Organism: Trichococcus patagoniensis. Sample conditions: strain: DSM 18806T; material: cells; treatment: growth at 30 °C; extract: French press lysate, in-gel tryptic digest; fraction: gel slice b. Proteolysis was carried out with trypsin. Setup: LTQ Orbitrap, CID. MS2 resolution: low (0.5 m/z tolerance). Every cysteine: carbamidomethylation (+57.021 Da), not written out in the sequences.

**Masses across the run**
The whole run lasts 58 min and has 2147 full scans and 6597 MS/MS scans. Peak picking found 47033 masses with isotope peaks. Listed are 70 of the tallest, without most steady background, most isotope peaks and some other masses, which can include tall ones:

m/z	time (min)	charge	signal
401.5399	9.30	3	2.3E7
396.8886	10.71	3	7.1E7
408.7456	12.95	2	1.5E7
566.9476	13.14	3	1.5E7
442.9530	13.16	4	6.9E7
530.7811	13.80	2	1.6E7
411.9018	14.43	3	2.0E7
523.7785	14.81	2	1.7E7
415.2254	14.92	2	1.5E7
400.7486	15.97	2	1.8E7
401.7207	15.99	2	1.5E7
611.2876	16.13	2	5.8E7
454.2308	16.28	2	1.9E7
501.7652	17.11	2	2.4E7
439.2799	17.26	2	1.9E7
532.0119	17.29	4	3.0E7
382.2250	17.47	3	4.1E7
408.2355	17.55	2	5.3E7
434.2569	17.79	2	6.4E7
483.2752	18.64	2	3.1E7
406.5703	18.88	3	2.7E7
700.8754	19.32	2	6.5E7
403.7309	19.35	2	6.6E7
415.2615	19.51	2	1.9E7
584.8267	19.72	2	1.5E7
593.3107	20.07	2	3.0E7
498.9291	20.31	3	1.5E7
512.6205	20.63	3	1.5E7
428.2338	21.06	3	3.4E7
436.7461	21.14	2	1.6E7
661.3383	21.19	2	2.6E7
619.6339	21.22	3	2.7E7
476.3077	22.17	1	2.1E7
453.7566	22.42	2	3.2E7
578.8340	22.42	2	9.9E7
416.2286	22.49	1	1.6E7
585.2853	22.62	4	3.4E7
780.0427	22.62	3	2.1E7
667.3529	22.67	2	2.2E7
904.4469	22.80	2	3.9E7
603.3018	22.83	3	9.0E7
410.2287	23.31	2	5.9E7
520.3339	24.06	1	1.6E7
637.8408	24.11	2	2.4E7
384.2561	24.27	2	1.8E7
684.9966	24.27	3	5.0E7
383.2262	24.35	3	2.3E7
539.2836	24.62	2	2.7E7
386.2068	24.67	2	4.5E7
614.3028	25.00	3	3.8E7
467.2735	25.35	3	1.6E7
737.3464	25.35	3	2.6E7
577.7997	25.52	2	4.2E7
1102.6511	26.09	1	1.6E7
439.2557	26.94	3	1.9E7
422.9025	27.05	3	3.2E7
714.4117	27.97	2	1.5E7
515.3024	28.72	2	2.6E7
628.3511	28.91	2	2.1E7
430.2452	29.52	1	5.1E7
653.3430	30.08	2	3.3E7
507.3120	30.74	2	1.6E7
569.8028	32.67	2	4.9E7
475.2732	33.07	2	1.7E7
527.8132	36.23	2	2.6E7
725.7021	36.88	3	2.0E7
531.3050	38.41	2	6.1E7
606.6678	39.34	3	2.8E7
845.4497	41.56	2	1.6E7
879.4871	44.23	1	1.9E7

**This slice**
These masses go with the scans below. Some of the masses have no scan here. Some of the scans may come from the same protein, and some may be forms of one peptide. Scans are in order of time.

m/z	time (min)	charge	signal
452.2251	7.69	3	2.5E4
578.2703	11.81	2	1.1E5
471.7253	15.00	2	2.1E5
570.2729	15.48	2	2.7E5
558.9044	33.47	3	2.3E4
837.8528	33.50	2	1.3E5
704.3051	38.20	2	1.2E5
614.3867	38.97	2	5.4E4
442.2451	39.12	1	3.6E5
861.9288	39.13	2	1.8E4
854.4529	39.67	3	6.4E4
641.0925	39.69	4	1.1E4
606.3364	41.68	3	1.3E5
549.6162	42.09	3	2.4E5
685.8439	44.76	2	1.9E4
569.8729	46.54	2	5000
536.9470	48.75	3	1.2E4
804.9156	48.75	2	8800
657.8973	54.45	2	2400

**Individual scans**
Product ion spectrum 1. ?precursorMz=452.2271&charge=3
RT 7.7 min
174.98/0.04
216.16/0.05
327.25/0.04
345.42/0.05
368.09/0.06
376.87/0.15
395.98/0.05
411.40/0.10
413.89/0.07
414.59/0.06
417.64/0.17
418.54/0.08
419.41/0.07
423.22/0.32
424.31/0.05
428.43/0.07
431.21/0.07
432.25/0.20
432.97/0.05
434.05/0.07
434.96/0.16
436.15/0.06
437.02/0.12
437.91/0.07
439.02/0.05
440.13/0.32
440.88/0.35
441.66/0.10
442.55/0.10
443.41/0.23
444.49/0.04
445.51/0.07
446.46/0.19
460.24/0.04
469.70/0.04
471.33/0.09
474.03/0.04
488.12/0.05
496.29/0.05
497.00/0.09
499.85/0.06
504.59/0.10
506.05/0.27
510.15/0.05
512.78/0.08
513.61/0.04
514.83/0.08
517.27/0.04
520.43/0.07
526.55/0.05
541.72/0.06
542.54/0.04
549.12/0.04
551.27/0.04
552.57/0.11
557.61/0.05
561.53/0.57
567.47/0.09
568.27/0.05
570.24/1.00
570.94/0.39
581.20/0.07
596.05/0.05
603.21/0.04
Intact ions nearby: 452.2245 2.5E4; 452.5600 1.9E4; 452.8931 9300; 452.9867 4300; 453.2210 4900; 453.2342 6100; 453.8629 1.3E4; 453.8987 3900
Ions assigned: {"y3 +TFR": 423.22, "y4 +K": 551.27, "y6++ +SN": 376.87, "y8++ +EE": 506.05, "y9++ +E": 570.24, "b2 +SK": 216.16, "b5 +EEE": 603.21, "precursor-H2O+++": 446.46, "y3 M+1": 424.31}
ID: SKEEESNKTFR
Confidence: confident, 99%
Next best: none

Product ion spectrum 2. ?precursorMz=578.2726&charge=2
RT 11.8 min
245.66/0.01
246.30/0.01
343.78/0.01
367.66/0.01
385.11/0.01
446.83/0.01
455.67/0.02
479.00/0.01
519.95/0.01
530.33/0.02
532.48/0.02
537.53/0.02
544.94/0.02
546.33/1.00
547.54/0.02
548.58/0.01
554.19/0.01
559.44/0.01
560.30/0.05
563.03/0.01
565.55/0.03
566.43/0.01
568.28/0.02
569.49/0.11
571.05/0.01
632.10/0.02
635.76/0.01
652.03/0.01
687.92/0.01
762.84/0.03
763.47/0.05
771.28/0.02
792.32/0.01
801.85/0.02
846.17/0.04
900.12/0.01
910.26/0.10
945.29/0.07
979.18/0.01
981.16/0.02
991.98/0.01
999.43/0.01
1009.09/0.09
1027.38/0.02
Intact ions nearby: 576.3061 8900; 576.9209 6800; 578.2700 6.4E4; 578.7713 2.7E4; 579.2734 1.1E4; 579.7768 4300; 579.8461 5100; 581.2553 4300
Ions assigned: {"b4": 544.94, "b7 +SMM[+15.9949]": 910.26, "b8 +V": 1009.09}
ID: RVECSMM[+15.9949]VK
Confidence: fairly confident, 85%
Next best: RVECSM[+15.9949]MVK, doubtful, 10%
Localization is not certain.

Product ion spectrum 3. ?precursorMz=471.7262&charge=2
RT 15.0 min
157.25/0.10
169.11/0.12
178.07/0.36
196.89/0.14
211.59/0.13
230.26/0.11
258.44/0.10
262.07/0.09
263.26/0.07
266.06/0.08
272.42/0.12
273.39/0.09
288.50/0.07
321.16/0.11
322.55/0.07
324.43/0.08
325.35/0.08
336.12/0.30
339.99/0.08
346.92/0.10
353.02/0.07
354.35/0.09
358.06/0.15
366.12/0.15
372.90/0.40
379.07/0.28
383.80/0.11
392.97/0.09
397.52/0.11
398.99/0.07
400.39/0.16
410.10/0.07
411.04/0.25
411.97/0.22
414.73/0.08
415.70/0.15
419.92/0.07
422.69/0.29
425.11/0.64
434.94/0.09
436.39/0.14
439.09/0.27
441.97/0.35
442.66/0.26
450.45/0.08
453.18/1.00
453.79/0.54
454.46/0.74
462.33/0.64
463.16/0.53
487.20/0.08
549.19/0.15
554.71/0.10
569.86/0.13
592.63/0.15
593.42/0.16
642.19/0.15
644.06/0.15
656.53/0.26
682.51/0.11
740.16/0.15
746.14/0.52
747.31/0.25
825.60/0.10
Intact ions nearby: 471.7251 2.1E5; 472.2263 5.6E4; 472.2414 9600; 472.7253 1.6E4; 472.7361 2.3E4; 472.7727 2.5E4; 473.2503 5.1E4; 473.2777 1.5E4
Ions assigned: no assignments
ID: unassigned

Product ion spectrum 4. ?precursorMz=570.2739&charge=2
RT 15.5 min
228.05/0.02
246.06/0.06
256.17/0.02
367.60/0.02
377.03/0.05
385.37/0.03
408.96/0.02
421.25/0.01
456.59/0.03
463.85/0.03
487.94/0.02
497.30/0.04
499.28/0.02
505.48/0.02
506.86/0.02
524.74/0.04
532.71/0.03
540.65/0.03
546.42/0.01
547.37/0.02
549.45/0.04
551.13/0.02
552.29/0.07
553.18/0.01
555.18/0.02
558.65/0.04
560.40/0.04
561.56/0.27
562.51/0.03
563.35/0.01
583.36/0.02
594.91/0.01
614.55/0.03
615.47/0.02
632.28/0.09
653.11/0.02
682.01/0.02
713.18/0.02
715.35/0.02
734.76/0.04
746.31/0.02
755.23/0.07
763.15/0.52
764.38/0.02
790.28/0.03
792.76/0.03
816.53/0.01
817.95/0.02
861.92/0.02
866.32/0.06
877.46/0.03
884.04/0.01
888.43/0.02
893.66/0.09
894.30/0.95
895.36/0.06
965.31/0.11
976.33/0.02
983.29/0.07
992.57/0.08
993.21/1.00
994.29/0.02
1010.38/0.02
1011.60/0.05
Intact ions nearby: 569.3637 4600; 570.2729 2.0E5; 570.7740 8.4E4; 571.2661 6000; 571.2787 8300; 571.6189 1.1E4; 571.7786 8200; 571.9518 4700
Ions assigned: {"y2 +VK": 246.06, "y3 +M": 377.03, "y6 +CSM": 755.23, "y8 +VE": 983.29, "b2 +RV": 256.17, "b5 +ECS": 632.28, "b6 +M": 763.15, "b7 +M": 894.30, "b8 +V": 993.21, "b6-NH3": 746.31, "b8-NH3": 976.33, "y8-H2O or a8": 965.31, "b7 M+1": 895.36, "b8 M+1": 994.29}
ID: RVECSMMVK
Confidence: confident, 99%
Next best: none

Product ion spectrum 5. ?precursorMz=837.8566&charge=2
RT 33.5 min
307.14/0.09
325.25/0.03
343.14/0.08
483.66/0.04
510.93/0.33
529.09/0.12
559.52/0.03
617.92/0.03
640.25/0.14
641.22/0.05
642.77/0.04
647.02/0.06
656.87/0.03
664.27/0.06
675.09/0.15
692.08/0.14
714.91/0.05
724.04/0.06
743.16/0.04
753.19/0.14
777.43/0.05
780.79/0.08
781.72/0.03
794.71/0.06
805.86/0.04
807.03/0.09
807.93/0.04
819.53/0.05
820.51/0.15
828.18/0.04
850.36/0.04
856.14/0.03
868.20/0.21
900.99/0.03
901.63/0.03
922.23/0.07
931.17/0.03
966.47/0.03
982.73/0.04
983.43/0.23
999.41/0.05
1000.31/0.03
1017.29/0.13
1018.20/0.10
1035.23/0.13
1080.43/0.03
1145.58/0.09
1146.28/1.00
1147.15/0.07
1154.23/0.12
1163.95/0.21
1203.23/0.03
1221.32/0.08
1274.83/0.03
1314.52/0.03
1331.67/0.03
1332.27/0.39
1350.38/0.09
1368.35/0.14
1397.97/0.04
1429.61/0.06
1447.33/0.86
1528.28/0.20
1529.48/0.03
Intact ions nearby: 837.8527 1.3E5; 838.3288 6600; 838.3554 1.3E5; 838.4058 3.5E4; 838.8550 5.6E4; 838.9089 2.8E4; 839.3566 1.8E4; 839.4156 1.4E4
Ions assigned: {"y2 +CK": 307.14, "y4 +GF": 510.93, "y5 +E": 640.25, "y6 +L": 753.19, "y7 +D": 868.20, "y8 +D": 983.43, "y9 +Y": 1146.28, "y11 +GE": 1332.27, "y12 +D": 1447.33, "y12++": 724.04, "y13++ +L": 780.79, "b3 +NLD": 343.14, "b5 +GE": 529.09, "b6 +Y": 692.08, "b7 +D": 807.03, "b8 +D": 922.23, "b9 +L": 1035.23, "b11 +EG": 1221.32, "b12 +F": 1368.35, "b13 +C": 1528.28, "b6-NH3": 675.09, "b9-H2O": 1017.29, "b11-H2O": 1203.23, "b12-H2O": 1350.38, "a6": 664.27, "y5 M+1": 641.22, "b7 M+1": 807.93, "b13 M+1": 1529.48}
ID: NLDGEYDDLEGFCK
Confidence: confident, 99%
Next best: none

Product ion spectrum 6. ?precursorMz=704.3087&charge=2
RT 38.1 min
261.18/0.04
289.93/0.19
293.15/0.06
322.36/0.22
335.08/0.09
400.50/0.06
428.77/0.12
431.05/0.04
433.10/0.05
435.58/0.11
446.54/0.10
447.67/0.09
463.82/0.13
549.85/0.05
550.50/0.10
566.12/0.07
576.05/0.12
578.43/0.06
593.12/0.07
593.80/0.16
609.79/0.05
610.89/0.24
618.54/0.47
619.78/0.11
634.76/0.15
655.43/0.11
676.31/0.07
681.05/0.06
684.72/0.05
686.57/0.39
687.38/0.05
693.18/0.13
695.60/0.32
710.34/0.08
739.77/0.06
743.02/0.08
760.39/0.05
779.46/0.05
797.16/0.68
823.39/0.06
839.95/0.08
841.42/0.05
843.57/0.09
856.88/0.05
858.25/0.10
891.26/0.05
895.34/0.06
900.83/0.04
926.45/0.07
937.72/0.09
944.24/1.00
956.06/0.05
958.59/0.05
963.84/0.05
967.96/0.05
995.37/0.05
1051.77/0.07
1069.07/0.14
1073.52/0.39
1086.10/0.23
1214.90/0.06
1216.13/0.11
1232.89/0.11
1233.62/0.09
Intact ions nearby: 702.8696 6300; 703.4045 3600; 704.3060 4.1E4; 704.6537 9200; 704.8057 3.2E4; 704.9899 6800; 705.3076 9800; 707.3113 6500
Ions assigned: {"y5": 710.34, "y6 +S": 797.16, "y7 +F": 944.24, "y8 +E": 1073.52, "y9++ +Y": 618.54, "b3 +GNY": 335.08, "b5 +EF": 610.89, "b7 +SC": 858.25, "b9 +DL": 1086.10, "b10 +F": 1233.62, "y5-NH3": 693.18, "y7-H2O": 926.45, "b5-H2O": 593.12, "b6-NH3": 681.05, "b8-NH3": 956.06, "b4 or y7-H2O++": 463.82, "precursor-H2O++": 695.60}
ID: GNYEFSCDLFR
Confidence: confident, 99%
Next best: none

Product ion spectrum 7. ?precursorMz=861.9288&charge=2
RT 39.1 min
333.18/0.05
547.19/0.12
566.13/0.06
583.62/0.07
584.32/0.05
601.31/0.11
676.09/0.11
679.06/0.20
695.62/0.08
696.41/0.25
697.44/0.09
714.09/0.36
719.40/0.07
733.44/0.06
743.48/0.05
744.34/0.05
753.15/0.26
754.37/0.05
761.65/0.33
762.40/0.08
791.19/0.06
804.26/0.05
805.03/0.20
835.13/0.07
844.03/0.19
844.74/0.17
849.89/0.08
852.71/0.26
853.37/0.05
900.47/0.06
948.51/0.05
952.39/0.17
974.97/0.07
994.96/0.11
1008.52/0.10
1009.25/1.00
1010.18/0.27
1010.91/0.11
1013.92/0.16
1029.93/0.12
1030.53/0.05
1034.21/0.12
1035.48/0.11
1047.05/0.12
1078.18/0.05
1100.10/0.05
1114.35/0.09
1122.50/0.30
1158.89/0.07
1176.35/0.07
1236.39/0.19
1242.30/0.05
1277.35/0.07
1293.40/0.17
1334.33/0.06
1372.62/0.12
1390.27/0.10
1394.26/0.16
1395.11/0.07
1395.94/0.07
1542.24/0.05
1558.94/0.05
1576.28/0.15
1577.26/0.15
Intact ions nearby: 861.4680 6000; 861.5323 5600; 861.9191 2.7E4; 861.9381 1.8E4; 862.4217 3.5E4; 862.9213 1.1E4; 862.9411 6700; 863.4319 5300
Ions assigned: {"y2 +WK": 333.18, "y4 +TL": 547.19, "y5 +E": 676.09, "y6 +E": 805.03, "y7 +F": 952.39, "y8 +G": 1009.25, "y9 +I": 1122.50, "y10 +N": 1236.39, "y11 +G": 1293.40, "y12 +T": 1394.26, "y13++ +Q": 761.65, "b7": 714.09, "b10 +GFE": 1047.05, "b11 +E": 1176.35, "b12 +T": 1277.35, "b13 +L": 1390.27, "b14 +W": 1576.28, "b8-H2O": 753.15, "precursor-H2O++": 852.71, "y8 M+1": 1010.18, "y12 M+1": 1395.11, "b14 M+1": 1577.26}
ID: AEQTGNIGFEETLWK
Confidence: confident, 99%
Next best: none

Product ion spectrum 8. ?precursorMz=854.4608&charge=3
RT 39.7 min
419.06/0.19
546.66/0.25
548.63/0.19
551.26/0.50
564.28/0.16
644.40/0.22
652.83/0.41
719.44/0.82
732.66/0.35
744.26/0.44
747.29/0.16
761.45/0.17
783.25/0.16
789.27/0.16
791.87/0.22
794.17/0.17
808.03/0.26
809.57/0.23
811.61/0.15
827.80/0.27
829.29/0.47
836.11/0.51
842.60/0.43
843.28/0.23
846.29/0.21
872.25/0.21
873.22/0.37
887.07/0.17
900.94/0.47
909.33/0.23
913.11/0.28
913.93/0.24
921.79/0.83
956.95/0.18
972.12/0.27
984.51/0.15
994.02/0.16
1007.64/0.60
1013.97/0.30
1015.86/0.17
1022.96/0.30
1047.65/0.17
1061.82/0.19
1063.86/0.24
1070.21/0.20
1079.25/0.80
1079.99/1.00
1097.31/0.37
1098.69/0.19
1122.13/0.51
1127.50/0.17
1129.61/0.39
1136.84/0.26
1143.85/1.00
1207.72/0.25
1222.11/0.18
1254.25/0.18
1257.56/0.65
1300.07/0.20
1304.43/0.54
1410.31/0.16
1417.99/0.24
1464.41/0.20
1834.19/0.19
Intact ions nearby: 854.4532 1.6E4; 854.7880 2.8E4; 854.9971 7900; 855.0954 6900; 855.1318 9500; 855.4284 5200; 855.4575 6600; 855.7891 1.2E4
Ions assigned: {"y6": 719.44, "y9 +TNI": 1047.65, "y11 +CP": 1304.43, "y11++": 652.83, "y12 +C": 1464.41, "y12++": 732.66, "y13++ +I": 789.27, "y14++ +L": 846.29, "y17++ +PNI": 1007.64, "b4": 419.06, "b9": 984.51, "b10 +I": 1097.31, "b11 +C": 1257.56, "b16++": 921.79, "b18++ +TT": 1022.96, "b19++ +I": 1079.99, "b20++ +E": 1143.85, "y10-NH3": 1127.50, "b16-H2O++": 913.11, "b18-H2O++": 1013.97, "a8": 843.28, "b6 or y11-NH3++": 644.40}
ID: GFLTKPNILICCPTNITTIEQK
Confidence: confident, 99%
Next best: none

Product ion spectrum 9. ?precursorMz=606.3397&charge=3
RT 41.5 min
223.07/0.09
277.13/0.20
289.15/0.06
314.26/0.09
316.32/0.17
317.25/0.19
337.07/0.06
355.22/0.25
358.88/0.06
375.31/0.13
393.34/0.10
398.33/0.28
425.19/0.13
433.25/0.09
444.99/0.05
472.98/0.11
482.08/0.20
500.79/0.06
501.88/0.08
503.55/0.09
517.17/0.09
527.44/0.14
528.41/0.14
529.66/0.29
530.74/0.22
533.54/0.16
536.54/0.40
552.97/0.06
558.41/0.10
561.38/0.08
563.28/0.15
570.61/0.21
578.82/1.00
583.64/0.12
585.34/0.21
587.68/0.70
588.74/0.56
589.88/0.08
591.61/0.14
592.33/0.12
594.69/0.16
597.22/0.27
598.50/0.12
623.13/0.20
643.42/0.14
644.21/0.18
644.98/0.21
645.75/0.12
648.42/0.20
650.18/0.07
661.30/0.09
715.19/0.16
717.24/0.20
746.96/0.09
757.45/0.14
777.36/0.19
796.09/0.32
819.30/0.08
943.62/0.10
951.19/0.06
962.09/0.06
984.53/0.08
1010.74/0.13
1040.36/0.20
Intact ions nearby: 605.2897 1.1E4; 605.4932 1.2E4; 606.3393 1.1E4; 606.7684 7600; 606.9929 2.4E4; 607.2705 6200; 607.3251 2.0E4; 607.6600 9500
Ions assigned: no assignments
ID: unidentified

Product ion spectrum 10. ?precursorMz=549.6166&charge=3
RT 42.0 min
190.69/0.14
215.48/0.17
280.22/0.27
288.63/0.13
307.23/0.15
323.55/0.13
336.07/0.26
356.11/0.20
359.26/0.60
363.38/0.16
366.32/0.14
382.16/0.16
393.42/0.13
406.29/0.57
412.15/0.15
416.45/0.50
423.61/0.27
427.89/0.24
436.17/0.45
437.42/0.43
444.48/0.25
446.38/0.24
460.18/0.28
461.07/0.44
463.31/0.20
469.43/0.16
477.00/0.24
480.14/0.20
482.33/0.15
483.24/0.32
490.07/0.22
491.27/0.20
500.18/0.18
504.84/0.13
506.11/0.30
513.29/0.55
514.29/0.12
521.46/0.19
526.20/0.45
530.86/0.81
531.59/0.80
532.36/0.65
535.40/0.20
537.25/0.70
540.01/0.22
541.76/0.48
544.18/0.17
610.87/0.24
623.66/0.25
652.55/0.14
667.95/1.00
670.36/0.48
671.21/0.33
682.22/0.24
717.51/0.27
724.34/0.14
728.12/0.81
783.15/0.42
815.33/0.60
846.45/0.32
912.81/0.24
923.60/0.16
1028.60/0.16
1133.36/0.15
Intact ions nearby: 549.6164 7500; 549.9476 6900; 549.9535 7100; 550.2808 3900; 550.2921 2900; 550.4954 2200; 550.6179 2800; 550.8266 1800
Ions assigned: {"y6": 717.51, "y6++": 359.26, "y7 +E": 846.45, "y7++": 423.61, "y8++ +L": 480.14, "y9++ +L": 537.25, "y11++ +DF": 667.95, "y12++ +I": 724.34, "b6-H2O": 670.36}
ID: QAIDFLLENSGFHR
Confidence: confident, 99%
Next best: none

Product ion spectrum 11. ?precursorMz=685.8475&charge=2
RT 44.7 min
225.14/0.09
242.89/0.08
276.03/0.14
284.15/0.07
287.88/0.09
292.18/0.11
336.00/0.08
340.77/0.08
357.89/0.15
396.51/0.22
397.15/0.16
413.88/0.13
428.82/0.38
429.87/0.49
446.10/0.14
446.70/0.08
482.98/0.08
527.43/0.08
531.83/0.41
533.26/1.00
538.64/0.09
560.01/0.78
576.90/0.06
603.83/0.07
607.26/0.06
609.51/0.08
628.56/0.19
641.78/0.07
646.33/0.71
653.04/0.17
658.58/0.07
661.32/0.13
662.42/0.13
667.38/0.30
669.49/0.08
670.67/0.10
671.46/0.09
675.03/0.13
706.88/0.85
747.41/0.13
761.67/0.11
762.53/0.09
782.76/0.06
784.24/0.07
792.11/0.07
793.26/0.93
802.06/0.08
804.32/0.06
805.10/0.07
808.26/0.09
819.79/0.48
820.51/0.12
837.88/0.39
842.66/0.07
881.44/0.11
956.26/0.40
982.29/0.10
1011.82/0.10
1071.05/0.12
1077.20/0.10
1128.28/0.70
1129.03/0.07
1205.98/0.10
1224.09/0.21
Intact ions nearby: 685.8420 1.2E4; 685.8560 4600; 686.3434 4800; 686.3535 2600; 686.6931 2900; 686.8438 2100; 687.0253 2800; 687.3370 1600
Ions assigned: {"y2 +EK": 276.03, "y4 +GL": 446.10, "y5 +S": 533.26, "y6 +L": 646.33, "y7 +F": 793.26, "y8 +Y": 956.26, "y10 +GD": 1128.28, "b2 +EL": 242.89, "b9": 982.29, "b2-H2O": 225.14, "b5-H2O": 560.01, "b4-H2O or y7++": 397.15}
ID: ELGDYFLSGLEK
Confidence: confident, 99%
Next best: none

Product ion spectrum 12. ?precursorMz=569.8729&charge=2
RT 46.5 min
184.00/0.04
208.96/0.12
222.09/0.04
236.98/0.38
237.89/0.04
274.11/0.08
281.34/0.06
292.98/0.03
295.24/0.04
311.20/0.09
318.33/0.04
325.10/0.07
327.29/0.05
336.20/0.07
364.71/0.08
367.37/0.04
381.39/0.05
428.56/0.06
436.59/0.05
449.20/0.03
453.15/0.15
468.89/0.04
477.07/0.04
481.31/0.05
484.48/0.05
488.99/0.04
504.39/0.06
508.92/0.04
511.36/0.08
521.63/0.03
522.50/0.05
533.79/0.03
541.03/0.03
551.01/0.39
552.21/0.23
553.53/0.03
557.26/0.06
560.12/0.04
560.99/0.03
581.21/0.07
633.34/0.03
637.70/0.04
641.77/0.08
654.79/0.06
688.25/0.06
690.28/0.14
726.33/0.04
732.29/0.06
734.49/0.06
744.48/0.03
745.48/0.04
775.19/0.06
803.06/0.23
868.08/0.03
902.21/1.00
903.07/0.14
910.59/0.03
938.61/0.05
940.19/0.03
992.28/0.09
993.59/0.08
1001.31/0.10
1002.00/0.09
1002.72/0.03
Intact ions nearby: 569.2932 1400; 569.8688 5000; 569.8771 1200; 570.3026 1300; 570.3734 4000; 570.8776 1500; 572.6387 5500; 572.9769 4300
Ions assigned: {"y5": 633.34, "y6 +G": 690.28, "y8 +VL": 902.21, "y9 +V": 1001.31, "b2 +HV": 236.98, "b3 +V": 336.20, "b4 +L": 449.20, "b7 +GLI": 732.29, "b9 +FL": 992.28, "a2": 208.96, "y8 M+1": 903.07}
ID: HVVLGLIFLK
Confidence: confident, 99%
Next best: none

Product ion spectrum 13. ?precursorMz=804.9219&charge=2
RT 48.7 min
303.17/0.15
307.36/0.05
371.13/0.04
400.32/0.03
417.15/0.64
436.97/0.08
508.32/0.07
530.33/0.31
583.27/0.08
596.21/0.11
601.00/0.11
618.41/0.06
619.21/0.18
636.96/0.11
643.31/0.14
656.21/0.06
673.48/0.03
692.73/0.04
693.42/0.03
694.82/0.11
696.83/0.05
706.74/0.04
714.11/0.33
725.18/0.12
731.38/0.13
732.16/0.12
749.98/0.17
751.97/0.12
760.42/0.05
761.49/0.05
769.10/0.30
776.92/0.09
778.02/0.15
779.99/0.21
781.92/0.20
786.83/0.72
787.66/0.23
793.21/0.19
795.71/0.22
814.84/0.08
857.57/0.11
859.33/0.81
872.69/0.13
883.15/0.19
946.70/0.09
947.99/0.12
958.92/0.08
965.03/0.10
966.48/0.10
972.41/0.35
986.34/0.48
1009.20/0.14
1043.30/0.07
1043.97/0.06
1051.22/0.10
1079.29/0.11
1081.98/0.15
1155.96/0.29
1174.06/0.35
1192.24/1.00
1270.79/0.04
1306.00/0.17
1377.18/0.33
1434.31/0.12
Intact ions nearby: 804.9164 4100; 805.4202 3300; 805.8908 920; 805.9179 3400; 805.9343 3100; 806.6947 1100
Ions assigned: {"y3 +AGR": 303.17, "y4 +N": 417.15, "y5 +L": 530.33, "y6 +L": 643.31, "y8 +TD": 859.33, "y9 +I": 972.41, "b6": 636.96, "b9 +ITD": 966.48, "b10 +L": 1079.29, "b11 +L": 1192.24, "b6-H2O": 619.21, "precursor-H2O++": 795.71}
ID: TTTTTMITDLLNAGR
Confidence: confident, 99%
Next best: none

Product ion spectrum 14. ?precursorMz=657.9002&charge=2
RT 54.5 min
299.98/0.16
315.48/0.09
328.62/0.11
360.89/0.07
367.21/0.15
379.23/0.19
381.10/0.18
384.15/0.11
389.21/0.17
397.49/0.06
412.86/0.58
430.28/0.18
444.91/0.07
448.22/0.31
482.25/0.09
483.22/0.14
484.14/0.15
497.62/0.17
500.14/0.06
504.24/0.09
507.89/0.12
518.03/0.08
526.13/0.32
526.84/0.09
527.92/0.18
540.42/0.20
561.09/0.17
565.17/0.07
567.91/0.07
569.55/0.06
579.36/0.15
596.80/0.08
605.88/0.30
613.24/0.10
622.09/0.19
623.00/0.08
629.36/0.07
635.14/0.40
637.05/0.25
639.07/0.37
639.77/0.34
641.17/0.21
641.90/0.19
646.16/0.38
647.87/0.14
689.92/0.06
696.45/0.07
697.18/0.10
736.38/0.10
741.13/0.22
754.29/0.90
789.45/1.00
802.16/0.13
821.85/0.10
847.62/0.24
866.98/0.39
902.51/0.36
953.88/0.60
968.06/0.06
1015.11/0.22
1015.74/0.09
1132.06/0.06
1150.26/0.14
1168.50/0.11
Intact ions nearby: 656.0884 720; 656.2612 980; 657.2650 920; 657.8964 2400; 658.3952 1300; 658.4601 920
Ions assigned: {"y3 +TIK": 360.89, "y4 +S": 448.22, "y5 +I": 561.09, "y7 +DL": 789.45, "y8 +I": 902.51, "y9 +L": 1015.74, "b3 +LGE": 299.98, "b4 +L": 412.86, "b5 +I": 526.13, "b6 +D": 641.17, "b7 +L": 754.29, "b11": 1168.50, "b7-H2O": 736.38}
ID: LGELIDLISTIK
Confidence: confident, 99%
Next best: none

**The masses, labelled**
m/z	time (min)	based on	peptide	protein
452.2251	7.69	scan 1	SKEEESNKTFR	Radical SAM core domain-containing protein (A0A2T5I8U1)
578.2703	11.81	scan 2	RVECSMM[+15.9949]VK (site uncertain)	Radical SAM core domain-containing protein (A0A2T5I8U1)
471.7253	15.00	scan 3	unknown	-
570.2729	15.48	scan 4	RVECSMMVK	Radical SAM core domain-containing protein (A0A2T5I8U1)
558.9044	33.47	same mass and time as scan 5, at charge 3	NLDGEYDDLEGFCK	site-specific DNA-methyltransferase (adenine-specific) (A0A2T5IL33)
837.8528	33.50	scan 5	NLDGEYDDLEGFCK	site-specific DNA-methyltransferase (adenine-specific) (A0A2T5IL33)
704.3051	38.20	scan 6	GNYEFSCDLFR	Radical SAM core domain-containing protein (A0A2T5I8U1)
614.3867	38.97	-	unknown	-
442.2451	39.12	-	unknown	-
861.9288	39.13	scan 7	AEQTGNIGFEETLWK	site-specific DNA-methyltransferase (adenine-specific) (A0A2T5IL33)
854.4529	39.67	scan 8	GFLTKPNILICCPTNITTIEQK	mreB
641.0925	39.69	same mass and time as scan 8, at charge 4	GFLTKPNILICCPTNITTIEQK	mreB
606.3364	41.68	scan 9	unknown	-
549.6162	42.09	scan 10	QAIDFLLENSGFHR	Radical SAM core domain-containing protein (A0A2T5I8U1)
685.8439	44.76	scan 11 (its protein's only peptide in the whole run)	ELGDYFLSGLEK	cysteine desulfurase (A0A2T5IR77) (rests on one peptide)
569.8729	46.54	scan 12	HVVLGLIFLK	site-specific DNA-methyltransferase (adenine-specific) (A0A2T5IL33)
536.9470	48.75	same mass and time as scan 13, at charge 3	TTTTTMITDLLNAGR	murD
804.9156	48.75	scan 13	TTTTTMITDLLNAGR	murD
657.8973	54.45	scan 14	LGELIDLISTIK	site-specific DNA-methyltransferase (adenine-specific) (A0A2T5IL33)

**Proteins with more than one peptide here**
- Scans 1, 2, 4, 6 and 10: 4 peptides of Radical SAM core domain-containing protein (C8U37_1309, A0A2T5I8U1). These scans cover residues 146-159, 186-196, 440-450 and 452-460 of its 476 residues.
- Scans 5, 7, 12 and 14: 4 peptides of site-specific DNA-methyltransferase (adenine-specific) (C8U37_10867, A0A2T5IL33). These scans cover residues 2-16, 32-41, 130-141 and 426-439 of its 507 residues.